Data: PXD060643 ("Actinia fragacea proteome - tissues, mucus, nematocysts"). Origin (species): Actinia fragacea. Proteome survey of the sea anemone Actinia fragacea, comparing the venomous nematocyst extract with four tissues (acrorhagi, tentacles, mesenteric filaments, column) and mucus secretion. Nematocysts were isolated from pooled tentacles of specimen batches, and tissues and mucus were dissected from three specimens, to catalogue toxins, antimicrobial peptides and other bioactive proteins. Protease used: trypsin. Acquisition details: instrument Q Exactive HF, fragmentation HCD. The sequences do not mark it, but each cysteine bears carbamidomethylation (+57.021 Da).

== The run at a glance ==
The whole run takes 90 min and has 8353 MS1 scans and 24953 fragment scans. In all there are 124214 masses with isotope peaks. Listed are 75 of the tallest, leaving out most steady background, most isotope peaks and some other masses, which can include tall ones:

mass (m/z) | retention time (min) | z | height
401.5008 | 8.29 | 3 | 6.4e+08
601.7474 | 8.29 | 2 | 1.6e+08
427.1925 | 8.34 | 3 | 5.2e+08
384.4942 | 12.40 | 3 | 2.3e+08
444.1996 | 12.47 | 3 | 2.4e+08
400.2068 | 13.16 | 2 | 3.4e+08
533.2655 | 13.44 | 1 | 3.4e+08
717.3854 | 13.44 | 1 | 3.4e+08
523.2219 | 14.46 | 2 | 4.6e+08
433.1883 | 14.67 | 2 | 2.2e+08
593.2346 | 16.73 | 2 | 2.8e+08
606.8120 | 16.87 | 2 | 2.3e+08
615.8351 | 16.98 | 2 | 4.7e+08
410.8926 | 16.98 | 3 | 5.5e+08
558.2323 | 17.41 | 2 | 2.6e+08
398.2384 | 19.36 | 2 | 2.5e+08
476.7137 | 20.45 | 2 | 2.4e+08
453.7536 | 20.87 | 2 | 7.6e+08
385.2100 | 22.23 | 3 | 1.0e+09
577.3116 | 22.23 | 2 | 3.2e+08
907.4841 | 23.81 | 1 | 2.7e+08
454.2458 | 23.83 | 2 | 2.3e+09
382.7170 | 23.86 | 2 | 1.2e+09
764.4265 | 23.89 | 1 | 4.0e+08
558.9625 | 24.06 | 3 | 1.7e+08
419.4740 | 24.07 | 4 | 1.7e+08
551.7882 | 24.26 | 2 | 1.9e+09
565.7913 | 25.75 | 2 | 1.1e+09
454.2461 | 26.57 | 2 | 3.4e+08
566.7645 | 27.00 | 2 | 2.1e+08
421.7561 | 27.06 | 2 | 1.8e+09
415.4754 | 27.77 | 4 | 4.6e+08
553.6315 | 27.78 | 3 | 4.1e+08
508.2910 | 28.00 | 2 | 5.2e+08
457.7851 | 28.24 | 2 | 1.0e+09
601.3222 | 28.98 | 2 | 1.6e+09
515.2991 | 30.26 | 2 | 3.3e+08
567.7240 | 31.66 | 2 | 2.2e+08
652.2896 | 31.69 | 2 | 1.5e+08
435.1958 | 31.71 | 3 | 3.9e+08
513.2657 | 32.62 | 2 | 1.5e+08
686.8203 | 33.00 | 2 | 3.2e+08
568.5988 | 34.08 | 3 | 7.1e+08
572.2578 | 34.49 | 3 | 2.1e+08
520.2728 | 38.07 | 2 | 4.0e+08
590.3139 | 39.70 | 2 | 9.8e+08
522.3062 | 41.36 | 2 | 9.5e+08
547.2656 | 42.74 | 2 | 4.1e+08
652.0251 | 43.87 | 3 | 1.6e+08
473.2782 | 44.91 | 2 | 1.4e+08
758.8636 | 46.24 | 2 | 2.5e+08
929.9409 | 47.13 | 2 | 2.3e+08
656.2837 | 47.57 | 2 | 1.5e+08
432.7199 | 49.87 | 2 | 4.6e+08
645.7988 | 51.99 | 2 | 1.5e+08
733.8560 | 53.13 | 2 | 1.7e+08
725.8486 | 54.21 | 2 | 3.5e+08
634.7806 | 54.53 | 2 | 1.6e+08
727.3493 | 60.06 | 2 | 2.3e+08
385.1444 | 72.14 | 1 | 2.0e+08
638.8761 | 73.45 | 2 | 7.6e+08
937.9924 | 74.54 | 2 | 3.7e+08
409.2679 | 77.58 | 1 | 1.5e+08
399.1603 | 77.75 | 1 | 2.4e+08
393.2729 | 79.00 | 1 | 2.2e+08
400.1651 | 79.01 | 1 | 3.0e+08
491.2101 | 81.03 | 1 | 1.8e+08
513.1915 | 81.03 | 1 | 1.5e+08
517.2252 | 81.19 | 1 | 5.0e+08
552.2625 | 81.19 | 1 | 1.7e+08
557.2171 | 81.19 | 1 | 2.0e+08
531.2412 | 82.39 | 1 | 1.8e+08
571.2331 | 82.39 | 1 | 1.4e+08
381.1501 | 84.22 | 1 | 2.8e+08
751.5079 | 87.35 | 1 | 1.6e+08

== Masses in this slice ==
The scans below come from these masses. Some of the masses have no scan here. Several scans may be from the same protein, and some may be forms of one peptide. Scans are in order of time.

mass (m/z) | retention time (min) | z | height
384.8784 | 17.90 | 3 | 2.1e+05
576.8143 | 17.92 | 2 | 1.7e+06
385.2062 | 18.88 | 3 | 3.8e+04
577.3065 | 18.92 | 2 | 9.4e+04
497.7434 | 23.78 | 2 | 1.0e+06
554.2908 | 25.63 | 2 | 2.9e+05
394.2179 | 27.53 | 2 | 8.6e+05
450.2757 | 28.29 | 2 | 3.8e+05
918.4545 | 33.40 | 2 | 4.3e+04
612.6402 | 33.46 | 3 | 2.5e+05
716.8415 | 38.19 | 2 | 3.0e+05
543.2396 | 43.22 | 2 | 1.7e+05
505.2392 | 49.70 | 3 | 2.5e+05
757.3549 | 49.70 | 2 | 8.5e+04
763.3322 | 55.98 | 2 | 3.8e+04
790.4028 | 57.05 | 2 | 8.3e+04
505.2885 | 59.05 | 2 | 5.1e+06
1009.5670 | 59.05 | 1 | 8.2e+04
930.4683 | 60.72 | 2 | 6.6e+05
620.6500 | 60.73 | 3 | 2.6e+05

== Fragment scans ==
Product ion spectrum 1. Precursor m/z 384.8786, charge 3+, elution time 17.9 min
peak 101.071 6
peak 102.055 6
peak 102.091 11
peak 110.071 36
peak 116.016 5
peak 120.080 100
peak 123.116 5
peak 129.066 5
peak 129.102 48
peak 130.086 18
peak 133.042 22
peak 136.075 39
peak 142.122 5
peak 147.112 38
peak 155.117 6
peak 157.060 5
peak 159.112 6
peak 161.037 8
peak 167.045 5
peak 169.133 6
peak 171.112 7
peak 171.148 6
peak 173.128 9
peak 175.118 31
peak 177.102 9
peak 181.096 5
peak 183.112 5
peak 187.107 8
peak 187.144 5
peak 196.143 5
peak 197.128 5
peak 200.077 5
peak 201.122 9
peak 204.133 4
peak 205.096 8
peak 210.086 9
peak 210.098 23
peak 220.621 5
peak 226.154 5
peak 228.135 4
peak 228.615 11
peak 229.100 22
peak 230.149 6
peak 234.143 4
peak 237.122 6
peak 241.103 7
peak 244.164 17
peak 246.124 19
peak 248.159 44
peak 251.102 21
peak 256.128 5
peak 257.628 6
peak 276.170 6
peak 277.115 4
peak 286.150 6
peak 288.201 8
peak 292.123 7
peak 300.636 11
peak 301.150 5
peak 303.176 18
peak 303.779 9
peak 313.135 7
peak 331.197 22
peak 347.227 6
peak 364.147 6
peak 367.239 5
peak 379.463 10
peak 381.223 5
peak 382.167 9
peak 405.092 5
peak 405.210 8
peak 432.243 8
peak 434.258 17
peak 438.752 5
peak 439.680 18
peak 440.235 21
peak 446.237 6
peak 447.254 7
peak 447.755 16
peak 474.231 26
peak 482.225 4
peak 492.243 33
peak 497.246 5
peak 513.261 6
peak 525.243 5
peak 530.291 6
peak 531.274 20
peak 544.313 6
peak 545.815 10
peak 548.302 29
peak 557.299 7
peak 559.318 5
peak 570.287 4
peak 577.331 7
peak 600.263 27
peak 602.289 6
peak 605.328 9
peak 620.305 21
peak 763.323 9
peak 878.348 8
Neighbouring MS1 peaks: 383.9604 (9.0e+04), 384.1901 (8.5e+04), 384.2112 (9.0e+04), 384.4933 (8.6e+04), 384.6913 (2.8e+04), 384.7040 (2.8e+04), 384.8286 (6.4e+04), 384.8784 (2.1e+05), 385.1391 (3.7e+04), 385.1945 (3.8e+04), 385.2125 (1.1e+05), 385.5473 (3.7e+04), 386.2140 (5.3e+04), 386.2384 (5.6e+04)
Best hit: KFESINSVTK [99%]
Fragment ions:
ion	m/z
Imm-E	102.055
Imm-F	120.080
y1-H2O	129.102
y1-NH3	130.086
y1	147.112
y2-H2O	230.149
y2	248.159
b2	276.170
internal NSV	301.150
y6++	331.197
y3	347.227
internal FES	364.147
b3	405.210
y4	434.258
b4-H2O	474.231
b4	492.243
y5-H2O	530.291
y5-NH3	531.274
y5	548.302
a5	577.331
b5	605.328

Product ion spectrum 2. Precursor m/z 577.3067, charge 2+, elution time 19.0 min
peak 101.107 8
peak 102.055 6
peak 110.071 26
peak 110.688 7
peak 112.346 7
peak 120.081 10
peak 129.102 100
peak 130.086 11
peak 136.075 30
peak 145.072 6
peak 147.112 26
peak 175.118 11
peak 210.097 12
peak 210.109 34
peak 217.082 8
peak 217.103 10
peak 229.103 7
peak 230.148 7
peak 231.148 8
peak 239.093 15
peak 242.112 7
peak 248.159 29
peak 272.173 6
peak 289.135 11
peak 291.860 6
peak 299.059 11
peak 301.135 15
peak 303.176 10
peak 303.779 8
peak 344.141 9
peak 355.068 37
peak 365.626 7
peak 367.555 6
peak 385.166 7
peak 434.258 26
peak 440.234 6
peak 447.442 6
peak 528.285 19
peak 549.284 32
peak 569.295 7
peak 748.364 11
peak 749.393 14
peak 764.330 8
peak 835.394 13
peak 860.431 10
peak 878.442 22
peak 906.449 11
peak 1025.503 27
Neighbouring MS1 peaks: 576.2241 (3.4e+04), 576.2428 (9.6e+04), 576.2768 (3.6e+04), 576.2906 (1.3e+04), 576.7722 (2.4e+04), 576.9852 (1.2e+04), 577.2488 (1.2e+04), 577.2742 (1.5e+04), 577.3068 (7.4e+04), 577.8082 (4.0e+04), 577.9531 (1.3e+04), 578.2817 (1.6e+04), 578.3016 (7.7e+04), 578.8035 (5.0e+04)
Compared with scan 1, the neutral mass is about 0.98 Da heavier. Shared peaks include that scan's y1, y2 and y4. Shifted by that mass: that scan's y5 to 549.284.
Best hit: KFESIN(+0.98)SVTK [99%]
Fragment ions:
ion	m/z
a1	101.107
Imm-E	102.055
Imm-F	120.081
y1-H2O	129.102
y1-NH3	130.086
y1	147.112
y2-H2O	230.148
y2	248.159
y4	434.258
y5	549.284
y7	749.393
y8-H2O	860.431
y8	878.442
b8	906.449
y9	1025.503

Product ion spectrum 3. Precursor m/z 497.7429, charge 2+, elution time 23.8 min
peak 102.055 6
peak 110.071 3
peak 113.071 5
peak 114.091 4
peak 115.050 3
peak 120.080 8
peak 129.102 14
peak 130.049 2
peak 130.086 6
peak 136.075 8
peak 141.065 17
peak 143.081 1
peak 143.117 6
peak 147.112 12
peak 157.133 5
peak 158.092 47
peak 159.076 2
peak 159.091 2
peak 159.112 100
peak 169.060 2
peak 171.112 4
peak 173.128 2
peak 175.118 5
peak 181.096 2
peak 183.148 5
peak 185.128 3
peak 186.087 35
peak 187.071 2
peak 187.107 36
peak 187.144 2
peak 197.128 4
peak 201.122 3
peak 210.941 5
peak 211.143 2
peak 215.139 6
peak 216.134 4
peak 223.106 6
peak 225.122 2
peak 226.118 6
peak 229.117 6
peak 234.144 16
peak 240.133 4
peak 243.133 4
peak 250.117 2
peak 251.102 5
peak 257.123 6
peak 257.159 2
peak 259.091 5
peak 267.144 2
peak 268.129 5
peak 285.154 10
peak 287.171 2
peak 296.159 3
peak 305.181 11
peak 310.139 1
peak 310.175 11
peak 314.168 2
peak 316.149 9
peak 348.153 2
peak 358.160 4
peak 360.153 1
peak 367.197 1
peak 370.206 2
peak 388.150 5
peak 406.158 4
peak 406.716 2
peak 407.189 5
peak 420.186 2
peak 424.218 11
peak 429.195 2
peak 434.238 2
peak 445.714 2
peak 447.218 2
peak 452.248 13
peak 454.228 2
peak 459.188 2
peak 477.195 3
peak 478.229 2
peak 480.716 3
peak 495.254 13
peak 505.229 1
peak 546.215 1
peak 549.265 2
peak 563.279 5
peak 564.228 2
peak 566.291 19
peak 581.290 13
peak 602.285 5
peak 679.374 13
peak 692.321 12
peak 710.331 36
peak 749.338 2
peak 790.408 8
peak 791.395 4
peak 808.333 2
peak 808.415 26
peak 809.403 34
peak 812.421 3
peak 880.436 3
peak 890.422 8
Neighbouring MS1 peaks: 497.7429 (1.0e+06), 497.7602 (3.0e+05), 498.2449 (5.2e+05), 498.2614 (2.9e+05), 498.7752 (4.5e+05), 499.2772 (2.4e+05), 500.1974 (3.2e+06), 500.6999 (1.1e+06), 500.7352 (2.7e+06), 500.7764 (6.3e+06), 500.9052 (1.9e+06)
Best hit: NAVEEFASK [99%]
Fragment ions:
ion	m/z
Imm-E	102.055
Imm-F	120.080
y1-H2O	129.102
y1-NH3	130.086
y1	147.112
a2	158.092
b2-NH3	169.060
b2	186.087
y2-H2O	216.134
y2	234.144
a3	257.159
b3-H2O	267.144
b3-NH3	268.129
b3	285.154
y3-H2O	287.171
y3	305.181
internal EFA	348.153
internal VEE	358.160
internal EEF-H2O	388.150
internal EEF	406.158
internal AVEE	429.195
y4-H2O	434.238
y4	452.248
internal EEFA	477.195
internal VEEF	505.229
y5-H2O	563.279
y5	581.290
y6-H2O	692.321
y6	710.331
y7-H2O	791.395
y7	809.403
y8	880.436

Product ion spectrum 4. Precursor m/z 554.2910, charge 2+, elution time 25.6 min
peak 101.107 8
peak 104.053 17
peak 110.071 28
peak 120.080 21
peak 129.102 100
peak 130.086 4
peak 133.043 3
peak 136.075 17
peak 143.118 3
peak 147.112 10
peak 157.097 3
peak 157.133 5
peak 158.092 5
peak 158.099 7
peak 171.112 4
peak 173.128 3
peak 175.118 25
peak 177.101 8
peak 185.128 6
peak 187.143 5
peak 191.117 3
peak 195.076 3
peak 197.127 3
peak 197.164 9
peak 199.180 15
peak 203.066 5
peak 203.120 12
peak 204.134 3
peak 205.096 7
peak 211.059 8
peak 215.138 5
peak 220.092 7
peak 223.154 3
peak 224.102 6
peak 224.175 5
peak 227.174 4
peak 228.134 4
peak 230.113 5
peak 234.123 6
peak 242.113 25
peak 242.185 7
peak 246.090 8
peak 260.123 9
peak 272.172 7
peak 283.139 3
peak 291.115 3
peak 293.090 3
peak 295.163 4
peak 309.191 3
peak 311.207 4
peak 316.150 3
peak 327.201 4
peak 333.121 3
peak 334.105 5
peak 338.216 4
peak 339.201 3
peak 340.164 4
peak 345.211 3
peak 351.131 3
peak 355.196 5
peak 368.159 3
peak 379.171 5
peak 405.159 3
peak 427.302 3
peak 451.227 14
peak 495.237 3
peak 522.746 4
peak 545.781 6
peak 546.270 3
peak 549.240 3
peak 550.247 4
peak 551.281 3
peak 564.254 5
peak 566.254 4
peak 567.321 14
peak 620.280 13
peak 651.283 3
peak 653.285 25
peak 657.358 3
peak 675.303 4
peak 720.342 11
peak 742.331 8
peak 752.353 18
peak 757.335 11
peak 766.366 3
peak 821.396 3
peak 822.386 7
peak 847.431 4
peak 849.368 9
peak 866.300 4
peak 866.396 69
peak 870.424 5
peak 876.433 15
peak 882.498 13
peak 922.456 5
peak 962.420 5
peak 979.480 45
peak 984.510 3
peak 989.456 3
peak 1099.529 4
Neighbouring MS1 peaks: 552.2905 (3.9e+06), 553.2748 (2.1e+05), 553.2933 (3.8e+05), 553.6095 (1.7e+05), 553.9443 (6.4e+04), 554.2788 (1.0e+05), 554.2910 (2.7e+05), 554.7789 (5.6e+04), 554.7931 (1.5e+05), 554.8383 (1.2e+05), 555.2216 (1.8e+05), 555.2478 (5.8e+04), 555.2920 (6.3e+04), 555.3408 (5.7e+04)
Best hit: KLNVSDFER [99%]
Fragment ions:
ion	m/z
a1	101.107
Imm-F	120.080
y1-NH3	158.092
y1	175.118
b2-H2O	224.175
b2	242.185
internal LNV	327.201
b3-H2O	338.216
b3-NH3	339.201
y3	451.227
p-NH3++	545.781
y4	566.254
y5	653.285
b6	657.358
y6	752.353
y7-NH3	849.368
y7	866.396
y8	979.480
Another precursor seems to contribute: KATQMDIIHAENMR, 3+, precursor 553.27. Ions: y4 549.240, y5 620.280, y6 757.335, y7 870.424

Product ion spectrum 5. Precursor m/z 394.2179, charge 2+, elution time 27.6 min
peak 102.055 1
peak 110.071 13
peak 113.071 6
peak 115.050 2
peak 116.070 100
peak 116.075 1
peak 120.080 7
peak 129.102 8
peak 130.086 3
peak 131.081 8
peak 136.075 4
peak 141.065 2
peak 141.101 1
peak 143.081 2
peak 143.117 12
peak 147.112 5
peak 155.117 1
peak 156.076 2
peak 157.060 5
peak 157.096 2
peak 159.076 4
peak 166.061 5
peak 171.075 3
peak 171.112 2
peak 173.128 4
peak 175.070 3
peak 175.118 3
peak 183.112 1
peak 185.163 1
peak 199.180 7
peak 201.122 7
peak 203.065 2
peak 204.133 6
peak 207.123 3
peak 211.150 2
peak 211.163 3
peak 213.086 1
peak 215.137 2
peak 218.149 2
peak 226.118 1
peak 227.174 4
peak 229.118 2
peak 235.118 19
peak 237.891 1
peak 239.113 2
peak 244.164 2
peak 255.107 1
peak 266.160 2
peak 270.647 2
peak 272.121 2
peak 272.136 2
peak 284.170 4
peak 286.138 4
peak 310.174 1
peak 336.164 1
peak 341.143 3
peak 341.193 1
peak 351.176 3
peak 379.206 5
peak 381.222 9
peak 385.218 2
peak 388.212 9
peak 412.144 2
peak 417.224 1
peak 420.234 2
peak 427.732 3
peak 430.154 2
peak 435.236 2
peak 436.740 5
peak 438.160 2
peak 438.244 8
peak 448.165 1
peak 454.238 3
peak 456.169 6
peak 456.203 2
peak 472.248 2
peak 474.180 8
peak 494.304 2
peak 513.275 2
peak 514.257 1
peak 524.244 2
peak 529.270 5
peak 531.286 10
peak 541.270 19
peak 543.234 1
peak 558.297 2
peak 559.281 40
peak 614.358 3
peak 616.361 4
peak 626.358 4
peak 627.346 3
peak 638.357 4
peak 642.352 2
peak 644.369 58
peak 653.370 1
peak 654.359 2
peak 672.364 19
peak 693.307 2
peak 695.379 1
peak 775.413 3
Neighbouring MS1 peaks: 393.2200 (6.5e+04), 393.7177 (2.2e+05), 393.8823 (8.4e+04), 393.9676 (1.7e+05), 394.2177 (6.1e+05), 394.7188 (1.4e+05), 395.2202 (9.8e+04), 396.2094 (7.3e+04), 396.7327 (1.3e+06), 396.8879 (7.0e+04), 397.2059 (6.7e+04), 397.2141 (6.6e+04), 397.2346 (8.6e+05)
Best hit: RDLSSLP [85%]
Fragment ions:
ion	m/z
y1	116.070
b2-NH3	255.107
b2	272.136
b3	385.218
b4-H2O	454.238
b4	472.248
a5	531.286
b5-H2O	541.270
b5	559.281
a6	644.369
b6-H2O	654.359
b6	672.364

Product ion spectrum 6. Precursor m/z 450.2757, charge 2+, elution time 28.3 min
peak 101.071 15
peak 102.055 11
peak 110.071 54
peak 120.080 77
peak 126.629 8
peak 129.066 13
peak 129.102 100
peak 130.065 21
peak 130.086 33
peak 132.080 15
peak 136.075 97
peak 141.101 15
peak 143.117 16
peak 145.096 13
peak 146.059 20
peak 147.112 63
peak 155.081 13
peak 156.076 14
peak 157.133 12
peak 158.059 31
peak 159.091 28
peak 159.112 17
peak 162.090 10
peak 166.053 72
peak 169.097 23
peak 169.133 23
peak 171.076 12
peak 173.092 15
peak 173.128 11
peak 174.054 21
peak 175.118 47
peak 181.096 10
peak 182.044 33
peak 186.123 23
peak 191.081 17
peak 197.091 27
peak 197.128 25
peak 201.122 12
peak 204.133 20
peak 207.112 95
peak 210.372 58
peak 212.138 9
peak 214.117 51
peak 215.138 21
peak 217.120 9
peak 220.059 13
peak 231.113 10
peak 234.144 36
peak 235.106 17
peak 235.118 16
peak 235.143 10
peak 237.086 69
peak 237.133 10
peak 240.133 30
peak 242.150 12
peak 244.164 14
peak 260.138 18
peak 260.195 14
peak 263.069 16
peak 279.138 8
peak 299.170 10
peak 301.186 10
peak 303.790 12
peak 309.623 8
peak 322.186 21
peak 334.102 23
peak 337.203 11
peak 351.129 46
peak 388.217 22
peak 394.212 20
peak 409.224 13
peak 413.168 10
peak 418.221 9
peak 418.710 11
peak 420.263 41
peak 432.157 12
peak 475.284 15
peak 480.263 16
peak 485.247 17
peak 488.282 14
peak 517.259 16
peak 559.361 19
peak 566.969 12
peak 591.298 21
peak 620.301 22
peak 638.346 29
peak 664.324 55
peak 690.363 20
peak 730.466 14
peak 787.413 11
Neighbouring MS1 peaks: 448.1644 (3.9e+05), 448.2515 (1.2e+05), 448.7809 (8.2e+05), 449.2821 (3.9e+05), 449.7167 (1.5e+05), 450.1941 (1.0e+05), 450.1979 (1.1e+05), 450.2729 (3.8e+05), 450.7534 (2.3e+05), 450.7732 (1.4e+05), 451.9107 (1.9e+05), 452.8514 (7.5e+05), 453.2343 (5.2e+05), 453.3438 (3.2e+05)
Best hit: no reliable match

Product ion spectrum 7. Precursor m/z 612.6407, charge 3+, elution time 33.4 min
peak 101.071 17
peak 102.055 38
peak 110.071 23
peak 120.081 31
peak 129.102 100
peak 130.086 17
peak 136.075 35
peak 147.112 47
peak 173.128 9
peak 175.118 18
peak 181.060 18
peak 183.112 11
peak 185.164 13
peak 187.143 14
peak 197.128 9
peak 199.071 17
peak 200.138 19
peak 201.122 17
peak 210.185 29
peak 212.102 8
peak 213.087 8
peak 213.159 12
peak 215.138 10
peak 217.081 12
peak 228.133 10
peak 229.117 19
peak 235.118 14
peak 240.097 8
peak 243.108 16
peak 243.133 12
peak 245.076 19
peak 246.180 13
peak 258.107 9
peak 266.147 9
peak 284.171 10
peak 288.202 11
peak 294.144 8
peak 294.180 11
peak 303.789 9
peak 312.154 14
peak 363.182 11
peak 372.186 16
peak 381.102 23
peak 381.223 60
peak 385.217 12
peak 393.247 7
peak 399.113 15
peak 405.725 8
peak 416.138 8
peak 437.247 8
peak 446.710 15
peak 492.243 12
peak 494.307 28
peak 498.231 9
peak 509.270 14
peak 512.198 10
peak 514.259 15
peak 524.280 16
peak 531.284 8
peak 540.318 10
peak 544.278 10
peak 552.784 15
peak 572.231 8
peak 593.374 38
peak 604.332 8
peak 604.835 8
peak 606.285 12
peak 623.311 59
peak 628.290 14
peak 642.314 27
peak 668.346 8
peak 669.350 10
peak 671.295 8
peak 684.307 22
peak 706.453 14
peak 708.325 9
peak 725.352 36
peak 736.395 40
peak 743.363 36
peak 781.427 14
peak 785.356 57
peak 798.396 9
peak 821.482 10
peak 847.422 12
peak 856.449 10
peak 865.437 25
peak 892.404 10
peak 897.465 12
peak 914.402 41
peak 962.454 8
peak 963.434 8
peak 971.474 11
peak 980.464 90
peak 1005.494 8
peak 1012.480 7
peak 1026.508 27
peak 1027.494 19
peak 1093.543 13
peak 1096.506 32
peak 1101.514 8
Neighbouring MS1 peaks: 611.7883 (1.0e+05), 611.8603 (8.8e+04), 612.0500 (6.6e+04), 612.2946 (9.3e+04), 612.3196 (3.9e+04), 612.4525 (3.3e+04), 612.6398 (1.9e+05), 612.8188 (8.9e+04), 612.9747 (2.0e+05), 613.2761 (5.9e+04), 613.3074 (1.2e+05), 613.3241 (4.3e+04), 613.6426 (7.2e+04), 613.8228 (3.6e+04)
Best hit: KQQEQTLDEINQSFK [99%]
Fragment ions:
ion	m/z
Imm-Q	101.071
Imm-E	102.055
b2-H2O++	120.081
y1-H2O	129.102
y1-NH3	130.086
y1	147.112
y2	294.180
b6-H2O++	363.182
b6++	372.186
b3	385.217
y4-NH3	492.243
y4	509.270
b4	514.259
y5-NH3	606.285
y5	623.311
b5	642.314
b6-H2O	725.352
y6	736.395
b6	743.363
y7-H2O	847.422
b7	856.449
y7	865.437
y8-H2O	962.454
y8-NH3	963.434
b8	971.474
y8	980.464
y9	1093.543

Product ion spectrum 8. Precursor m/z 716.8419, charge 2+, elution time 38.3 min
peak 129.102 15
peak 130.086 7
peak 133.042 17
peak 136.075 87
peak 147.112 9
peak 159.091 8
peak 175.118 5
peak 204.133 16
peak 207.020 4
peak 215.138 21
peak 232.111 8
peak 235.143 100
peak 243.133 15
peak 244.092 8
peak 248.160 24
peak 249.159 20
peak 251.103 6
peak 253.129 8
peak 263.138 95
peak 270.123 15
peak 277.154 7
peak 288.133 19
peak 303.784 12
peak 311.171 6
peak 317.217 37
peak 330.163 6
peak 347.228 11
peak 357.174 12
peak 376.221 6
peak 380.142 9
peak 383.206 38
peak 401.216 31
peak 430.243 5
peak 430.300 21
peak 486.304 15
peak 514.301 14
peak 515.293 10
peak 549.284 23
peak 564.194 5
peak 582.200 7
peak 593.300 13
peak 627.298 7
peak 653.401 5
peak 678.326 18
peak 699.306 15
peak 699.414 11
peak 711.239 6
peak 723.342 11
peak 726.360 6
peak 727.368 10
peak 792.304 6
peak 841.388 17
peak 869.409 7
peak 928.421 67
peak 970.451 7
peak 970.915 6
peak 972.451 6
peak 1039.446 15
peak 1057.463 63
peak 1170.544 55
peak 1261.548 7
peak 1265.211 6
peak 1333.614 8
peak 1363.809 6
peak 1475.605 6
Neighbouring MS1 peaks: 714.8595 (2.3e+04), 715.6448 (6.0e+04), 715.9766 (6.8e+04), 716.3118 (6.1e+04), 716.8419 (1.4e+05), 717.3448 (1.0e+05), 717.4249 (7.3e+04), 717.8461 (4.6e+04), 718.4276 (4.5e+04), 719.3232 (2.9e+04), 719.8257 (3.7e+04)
Best hit: VYIESYESDVTK [99%]
Fragment ions:
ion	m/z
y1-H2O	129.102
y1-NH3	130.086
Imm-Y	136.075
y1	147.112
internal IE-CO	215.138
a2	235.143
internal IE	243.133
y2	248.160
internal YI-CO	249.159
internal SY	251.103
b2	263.138
internal YI	277.154
internal IES	330.163
y3	347.228
b3	376.221
internal ESY	380.142
y5	549.284
y6	678.326
y7	841.388
y8	928.421
y9-H2O	1039.446
y9	1057.463
y10	1170.544
y11	1333.614

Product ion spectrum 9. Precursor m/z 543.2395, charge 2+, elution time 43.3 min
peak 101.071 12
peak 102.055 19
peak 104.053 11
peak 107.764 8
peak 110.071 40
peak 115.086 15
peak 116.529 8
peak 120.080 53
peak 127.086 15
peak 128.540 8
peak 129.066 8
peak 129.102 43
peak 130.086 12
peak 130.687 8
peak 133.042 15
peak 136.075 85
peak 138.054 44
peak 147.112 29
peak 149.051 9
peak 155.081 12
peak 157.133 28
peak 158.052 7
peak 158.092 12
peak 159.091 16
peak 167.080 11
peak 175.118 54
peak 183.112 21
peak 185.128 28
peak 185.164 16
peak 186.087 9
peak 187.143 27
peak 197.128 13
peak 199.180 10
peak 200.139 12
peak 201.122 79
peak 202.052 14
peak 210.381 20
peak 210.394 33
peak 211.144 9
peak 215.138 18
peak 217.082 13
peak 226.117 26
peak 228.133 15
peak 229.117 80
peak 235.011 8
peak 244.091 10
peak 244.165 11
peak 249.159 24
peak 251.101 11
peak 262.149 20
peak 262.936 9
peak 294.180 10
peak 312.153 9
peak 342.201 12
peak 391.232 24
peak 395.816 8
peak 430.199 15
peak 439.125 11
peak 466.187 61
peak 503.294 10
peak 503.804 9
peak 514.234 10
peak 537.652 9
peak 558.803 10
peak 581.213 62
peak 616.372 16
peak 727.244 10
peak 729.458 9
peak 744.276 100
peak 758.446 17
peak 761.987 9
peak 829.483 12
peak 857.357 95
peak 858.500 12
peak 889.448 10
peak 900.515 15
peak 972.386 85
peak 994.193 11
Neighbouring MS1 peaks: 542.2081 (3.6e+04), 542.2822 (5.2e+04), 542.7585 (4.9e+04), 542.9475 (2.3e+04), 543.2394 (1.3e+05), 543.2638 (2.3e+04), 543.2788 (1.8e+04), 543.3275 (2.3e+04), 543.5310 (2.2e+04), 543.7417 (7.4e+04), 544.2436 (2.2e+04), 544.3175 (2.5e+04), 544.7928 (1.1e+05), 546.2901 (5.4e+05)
Best hit: IDLYDCMR [99%]
Fragment ions:
ion	m/z
Imm-M	104.053
Imm-C(cam)	133.042
Imm-Y	136.075
y1-NH3	158.092
y1	175.118
a2	201.122
b2	229.117
b3	342.201
internal YDC	439.125
y3	466.187
y4	581.213
y5-NH3	727.244
y5	744.276
y6	857.357
y7	972.386

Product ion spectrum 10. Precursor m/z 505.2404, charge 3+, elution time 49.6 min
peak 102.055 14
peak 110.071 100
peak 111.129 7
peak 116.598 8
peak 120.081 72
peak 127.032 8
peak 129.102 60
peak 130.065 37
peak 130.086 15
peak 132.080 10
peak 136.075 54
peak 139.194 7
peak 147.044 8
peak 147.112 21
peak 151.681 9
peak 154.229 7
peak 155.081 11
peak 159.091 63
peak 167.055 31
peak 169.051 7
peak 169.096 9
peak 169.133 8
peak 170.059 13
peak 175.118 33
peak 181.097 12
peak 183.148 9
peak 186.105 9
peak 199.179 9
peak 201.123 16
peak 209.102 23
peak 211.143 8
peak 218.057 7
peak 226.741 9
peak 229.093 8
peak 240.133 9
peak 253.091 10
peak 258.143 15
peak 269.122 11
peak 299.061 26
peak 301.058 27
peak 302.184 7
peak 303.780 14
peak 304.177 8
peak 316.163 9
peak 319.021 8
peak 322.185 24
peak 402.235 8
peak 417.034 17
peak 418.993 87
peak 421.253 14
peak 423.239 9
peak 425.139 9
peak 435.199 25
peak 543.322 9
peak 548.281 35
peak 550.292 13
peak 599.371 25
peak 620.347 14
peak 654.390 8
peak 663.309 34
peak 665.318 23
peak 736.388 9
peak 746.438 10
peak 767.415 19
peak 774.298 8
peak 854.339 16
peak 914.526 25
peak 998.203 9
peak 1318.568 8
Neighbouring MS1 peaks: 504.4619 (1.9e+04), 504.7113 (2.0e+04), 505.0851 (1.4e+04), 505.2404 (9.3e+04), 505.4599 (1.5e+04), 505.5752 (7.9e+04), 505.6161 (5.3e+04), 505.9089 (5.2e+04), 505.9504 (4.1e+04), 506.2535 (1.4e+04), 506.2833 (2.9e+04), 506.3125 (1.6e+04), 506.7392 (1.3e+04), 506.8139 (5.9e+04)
Best hit: HAIVEDWDLMER [99%]
Fragment ions:
ion	m/z
Imm-E	102.055
Imm-H	110.071
Imm-W	159.091
y1	175.118
b2	209.102
b3-H2O	304.177
b3	322.185
b4	421.253
y3	435.199
y4	548.281
b5	550.292
y5	663.309
b6	665.318

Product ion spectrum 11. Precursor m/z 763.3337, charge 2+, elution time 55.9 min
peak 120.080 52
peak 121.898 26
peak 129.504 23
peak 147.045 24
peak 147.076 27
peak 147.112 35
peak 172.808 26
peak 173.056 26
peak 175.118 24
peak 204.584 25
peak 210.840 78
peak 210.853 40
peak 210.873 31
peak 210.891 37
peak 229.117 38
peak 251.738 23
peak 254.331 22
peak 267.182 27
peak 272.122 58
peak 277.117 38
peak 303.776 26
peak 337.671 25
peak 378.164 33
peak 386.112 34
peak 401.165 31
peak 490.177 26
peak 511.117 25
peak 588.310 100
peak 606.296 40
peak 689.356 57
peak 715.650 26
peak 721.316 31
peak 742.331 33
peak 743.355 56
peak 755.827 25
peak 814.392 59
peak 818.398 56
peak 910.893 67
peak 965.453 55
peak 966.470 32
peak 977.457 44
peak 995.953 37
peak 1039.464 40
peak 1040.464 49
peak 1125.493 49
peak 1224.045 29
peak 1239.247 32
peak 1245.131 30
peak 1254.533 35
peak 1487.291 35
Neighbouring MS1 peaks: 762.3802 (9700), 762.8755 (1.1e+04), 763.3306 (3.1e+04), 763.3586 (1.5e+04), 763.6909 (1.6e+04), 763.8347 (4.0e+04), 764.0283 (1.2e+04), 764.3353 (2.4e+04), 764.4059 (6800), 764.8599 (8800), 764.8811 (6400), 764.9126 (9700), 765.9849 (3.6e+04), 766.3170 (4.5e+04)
Best hit: N(+0.98)GVECFETPTGWK [98%]
Fragment ions:
ion	m/z
Imm-F	120.080
y1	147.112
b2	173.056
b3	272.122
internal FET	378.164
b4	401.165
y5	588.310
y6	689.356
y7	818.398
y8	965.453
y9	1125.493
y10	1254.533

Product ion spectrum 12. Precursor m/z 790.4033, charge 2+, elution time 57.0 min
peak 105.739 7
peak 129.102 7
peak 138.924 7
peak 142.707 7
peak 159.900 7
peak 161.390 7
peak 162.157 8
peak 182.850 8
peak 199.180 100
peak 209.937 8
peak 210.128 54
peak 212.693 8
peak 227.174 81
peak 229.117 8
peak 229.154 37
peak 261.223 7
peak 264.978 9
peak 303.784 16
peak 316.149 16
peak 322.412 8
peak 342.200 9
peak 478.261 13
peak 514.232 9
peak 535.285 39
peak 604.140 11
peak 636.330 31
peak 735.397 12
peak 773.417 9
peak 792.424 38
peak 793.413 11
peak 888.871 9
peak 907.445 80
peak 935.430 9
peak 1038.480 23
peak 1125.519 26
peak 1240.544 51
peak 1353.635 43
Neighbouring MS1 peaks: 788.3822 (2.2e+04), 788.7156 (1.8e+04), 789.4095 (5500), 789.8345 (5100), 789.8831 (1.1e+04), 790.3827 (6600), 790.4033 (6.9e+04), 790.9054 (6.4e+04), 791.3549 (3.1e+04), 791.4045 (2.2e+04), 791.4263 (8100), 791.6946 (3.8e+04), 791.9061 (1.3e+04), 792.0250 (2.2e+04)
Best hit: LLLDSMN(+0.98)GVTGPYAK [99%]
Fragment ions:
ion	m/z
y1-H2O	129.102
a2	199.180
b2	227.174
internal LD	229.117
internal LDS	316.149
internal LLD	342.200
y4	478.261
y5	535.285
y6	636.330
y7	735.397
y8	792.424
y9	907.445
y10	1038.480
y11	1125.519
y12	1240.544
y13	1353.635

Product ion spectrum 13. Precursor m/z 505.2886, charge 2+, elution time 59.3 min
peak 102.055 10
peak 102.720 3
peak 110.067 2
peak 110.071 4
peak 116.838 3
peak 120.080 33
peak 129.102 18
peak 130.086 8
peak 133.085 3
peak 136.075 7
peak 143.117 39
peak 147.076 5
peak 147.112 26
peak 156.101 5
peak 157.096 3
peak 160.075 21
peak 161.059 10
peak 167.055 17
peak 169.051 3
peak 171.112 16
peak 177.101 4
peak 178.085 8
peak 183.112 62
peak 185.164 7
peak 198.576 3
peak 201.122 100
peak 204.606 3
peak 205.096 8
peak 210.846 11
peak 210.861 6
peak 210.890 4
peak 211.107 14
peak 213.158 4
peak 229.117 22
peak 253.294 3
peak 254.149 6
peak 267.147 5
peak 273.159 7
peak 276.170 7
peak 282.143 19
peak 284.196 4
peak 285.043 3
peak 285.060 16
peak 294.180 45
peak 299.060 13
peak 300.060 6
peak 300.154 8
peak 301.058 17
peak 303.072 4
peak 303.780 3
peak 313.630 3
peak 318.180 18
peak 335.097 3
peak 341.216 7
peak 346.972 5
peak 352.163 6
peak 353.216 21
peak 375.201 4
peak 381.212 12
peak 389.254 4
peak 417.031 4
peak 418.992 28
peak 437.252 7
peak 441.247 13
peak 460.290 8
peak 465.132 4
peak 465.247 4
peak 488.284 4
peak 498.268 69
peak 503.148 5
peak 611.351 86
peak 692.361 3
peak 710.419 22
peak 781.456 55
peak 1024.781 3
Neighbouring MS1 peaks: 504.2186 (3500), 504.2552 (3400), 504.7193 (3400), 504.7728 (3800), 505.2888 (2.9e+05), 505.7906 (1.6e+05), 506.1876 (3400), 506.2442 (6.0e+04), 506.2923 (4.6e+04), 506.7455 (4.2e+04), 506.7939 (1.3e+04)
Best hit: EVAVIGFFK [99%]
Fragment ions:
ion	m/z
a1	102.055
Imm-F	120.080
y1-H2O	129.102
y1-NH3	130.086
internal VA-CO	143.117
y1	147.112
internal VA	171.112
internal GF-CO	177.101
internal VI-CO	185.164
a2	201.122
internal GF	205.096
b2-H2O	211.107
internal VI	213.158
b2	229.117
y2-H2O	276.170
b3-H2O	282.143
internal AVI	284.196
y2	294.180
b3	300.154
internal IGF	318.180
internal AVIG	341.216
internal GFF	352.163
b4-H2O	381.212
y3	441.247
internal IGFF	465.247
y4	498.268
y5	611.351
y6	710.419
y7	781.456

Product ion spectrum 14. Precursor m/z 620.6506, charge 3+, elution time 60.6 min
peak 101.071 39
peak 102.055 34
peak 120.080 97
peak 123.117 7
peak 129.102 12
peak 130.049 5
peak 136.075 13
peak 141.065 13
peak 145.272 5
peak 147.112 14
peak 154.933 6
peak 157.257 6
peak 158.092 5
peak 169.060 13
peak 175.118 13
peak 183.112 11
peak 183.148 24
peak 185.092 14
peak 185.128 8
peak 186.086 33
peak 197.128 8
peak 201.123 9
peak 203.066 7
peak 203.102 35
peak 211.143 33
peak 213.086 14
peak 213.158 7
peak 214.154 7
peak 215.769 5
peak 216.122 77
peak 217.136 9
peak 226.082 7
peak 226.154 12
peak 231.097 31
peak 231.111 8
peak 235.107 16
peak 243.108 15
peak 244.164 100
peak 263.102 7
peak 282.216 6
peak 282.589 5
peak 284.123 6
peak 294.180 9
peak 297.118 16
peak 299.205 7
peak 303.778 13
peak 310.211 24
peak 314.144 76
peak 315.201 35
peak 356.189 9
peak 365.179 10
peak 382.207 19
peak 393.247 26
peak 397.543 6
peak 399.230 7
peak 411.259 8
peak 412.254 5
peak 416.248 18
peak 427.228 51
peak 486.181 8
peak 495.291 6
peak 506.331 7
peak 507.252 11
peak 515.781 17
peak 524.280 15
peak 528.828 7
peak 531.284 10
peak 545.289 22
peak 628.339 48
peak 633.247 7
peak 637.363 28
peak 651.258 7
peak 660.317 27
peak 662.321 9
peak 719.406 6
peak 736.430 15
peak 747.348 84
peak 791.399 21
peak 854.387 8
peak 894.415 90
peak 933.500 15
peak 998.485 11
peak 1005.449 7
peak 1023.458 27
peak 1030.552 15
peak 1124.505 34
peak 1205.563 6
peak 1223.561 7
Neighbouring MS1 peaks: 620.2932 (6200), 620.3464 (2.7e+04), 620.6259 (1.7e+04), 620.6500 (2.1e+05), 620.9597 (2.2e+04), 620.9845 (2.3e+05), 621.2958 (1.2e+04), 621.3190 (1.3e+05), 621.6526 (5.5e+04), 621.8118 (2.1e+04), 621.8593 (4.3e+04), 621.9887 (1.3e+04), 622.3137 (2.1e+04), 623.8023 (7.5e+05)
Best hit: ANQLPLVTEFSDETAPK [99%]
Fragment ions:
ion	m/z
Imm-Q	101.071
Imm-E	102.055
Imm-F	120.080
y1-H2O	129.102
y1	147.112
a2	158.092
b2-NH3	169.060
internal VT-H2O	183.112
internal LP-CO	183.148
b2	186.086
internal VT	201.123
internal SD	203.066
internal TE-CO	203.102
internal LP	211.143
internal TE-H2O	213.086
internal LV	213.158
y2-H2O	226.154
internal TE	231.097
internal FS	235.107
internal NQ	243.108
y2	244.164
b3-NH3	297.118
internal PLV	310.211
b3	314.144
y3	315.201
internal NQL	356.189
a4	399.230
internal PLVT	411.259
y4	416.248
b4	427.228
b5-NH3	507.252
b5	524.280
y5	545.289
b6	637.363
y6	660.317
b7-NH3	719.406
b7	736.430
y7	747.348
y8	894.415
y9-H2O	1005.449
y9	1023.458
y10	1124.505
y11-H2O	1205.563

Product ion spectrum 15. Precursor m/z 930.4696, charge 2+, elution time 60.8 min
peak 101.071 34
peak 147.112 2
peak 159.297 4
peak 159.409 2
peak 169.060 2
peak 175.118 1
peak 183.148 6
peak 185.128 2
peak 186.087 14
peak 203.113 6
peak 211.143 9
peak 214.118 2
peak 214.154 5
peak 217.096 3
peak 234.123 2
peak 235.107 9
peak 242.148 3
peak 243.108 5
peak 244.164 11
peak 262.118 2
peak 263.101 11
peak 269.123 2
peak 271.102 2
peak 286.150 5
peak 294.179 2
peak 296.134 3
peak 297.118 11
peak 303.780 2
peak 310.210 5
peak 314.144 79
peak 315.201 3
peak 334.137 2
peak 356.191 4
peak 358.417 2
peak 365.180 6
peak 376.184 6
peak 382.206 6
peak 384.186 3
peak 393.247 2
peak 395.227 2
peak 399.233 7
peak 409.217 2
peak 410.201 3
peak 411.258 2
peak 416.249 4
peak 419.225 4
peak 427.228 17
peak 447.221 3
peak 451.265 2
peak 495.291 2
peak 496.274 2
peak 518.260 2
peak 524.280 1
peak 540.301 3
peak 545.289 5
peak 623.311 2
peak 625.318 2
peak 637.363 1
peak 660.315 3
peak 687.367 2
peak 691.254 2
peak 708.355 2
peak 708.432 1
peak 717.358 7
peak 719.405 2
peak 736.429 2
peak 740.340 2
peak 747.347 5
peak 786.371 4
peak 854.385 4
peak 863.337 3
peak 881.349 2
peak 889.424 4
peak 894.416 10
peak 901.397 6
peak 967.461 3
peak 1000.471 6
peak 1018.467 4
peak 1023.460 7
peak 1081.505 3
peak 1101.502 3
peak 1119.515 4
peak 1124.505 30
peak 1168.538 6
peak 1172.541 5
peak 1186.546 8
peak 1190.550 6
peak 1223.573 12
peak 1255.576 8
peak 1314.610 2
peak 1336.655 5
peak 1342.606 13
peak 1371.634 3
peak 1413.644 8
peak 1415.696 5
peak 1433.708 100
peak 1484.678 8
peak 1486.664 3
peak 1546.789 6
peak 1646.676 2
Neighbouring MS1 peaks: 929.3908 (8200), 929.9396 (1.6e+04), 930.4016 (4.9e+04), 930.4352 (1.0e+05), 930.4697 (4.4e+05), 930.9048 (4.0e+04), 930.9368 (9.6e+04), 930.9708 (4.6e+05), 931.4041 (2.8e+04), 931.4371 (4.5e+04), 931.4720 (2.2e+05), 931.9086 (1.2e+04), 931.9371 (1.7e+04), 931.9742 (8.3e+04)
Same neutral mass as scan 14, in a different charge state and at about the same time. Recurring here: scan 14's y3, y4, y5, y6, y7, y8, y9 and y10.
Best hit: ANQLPLVTEFSDETAPK [99%]
Fragment ions:
ion	m/z
Imm-Q	101.071
y1	147.112
b2-NH3	169.060
internal LP-CO	183.148
b2	186.087
internal LP	211.143
internal QL-CO	214.154
internal FS-H2O	217.096
internal FS	235.107
internal QL	242.148
internal NQ	243.108
y2	244.164
a3	286.150
b3-H2O	296.134
b3-NH3	297.118
internal PLV	310.210
b3	314.144
y3	315.201
internal NQL	356.191
a4	399.233
b4-H2O	409.217
b4-NH3	410.201
internal PLVT	411.258
y4	416.249
b4	427.228
b5	524.280
internal PLVTE	540.301
y5	545.289
b6	637.363
y6	660.315
internal PLVTEF	687.367
y13-H2O++	708.355
a7	708.432
y13++	717.358
b7-NH3	719.405
b7	736.429
y7	747.347
y8	894.416
y9	1023.460
y10	1124.505
y11	1223.573
y12	1336.655
y13-H2O	1415.696
y13	1433.708
y14	1546.789

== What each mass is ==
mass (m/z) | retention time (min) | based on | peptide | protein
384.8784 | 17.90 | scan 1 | KFESINSVTK | Actin-related protein 3 (A0A6P8J1Y2)
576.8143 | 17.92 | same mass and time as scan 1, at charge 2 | KFESINSVTK | Actin-related protein 3 (A0A6P8J1Y2)
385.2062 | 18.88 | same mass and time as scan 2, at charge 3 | KFESIN(+0.98)SVTK | Actin-related protein 3 (A0A6P8J1Y2)
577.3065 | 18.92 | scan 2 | KFESIN(+0.98)SVTK | Actin-related protein 3 (A0A6P8J1Y2)
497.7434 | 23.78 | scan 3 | NAVEEFASK | Serine hydroxymethyltransferase (A0A6P8HQA2)
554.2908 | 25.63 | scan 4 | KLNVSDFER | Serine hydroxymethyltransferase (A0A6P8HQA2)
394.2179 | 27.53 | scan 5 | RDLSSLP | Allograft inflammatory factor 1-like isoform X1 (A0A6P8I5U8)
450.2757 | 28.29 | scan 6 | unlabelled | -
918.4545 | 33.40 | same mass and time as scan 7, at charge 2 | KQQEQTLDEINQSFK | Allograft inflammatory factor 1-like isoform X1 (A0A6P8I5U8)
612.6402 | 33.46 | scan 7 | KQQEQTLDEINQSFK | Allograft inflammatory factor 1-like isoform X1 (A0A6P8I5U8)
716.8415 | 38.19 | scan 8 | VYIESYESDVTK | phosphoglucomutase (alpha-D-glucose-1,6-bisphosphate-dependent) (A0A6P8J8R7)
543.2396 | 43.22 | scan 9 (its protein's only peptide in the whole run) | IDLYDCMR | Uncharacterized protein LOC116303925 (A0A6P8IT01) (rests on one peptide)
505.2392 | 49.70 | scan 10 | HAIVEDWDLMER | Actin-related protein 3 (A0A6P8J1Y2)
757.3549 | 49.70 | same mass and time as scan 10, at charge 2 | HAIVEDWDLMER | Actin-related protein 3 (A0A6P8J1Y2)
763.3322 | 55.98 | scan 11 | N(+0.98)GVECFETPTGWK | phosphoglucomutase (alpha-D-glucose-1,6-bisphosphate-dependent) (A0A6P8J8R7)
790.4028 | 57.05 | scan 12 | LLLDSMN(+0.98)GVTGPYAK | phosphoglucomutase (alpha-D-glucose-1,6-bisphosphate-dependent) (A0A6P8J8R7)
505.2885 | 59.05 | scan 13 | EVAVIGFFK | Protein disulfide-isomerase (A0A6P8I2E5)
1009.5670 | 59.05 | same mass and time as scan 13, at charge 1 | EVAVIGFFK | Protein disulfide-isomerase (A0A6P8I2E5)
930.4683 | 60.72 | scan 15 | ANQLPLVTEFSDETAPK | Protein disulfide-isomerase (A0A6P8I2E5)
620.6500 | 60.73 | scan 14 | ANQLPLVTEFSDETAPK | Protein disulfide-isomerase (A0A6P8I2E5)

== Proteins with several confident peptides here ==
- Scans 1, 2 and 10: 2 peptides of Actin-related protein 3 (LOC116306201, A0A6P8J1Y2, Actinia tenebrosa). These scans cover residues 80-91 and 255-264 of its 418 residues.
- Scans 3 and 4: 2 peptides of Serine hydroxymethyltransferase (LOC116294984, A0A6P8HQA2, Actinia tenebrosa). These scans cover residues 404-412 and 456-464 of its 473 residues.
- Scans 5 and 7: 2 peptides of Allograft inflammatory factor 1-like isoform X1 (LOC116296482, A0A6P8I5U8, Actinia tenebrosa). These scans cover residues 17-31 and 154-160 of its 160 residues.
- Scans 8, 11 and 12: 3 peptides of phosphoglucomutase (alpha-D-glucose-1,6-bisphosphate-dependent) (LOC116307973, A0A6P8J8R7, Actinia tenebrosa). These scans cover residues 220-234, 348-360 and 520-531 of its 566 residues.
- Scans 13, 14 and 15: 2 peptides of Protein disulfide-isomerase (LOC116295368, A0A6P8I2E5, Actinia tenebrosa). These scans cover residues 150-158 and 227-243 of its 517 residues.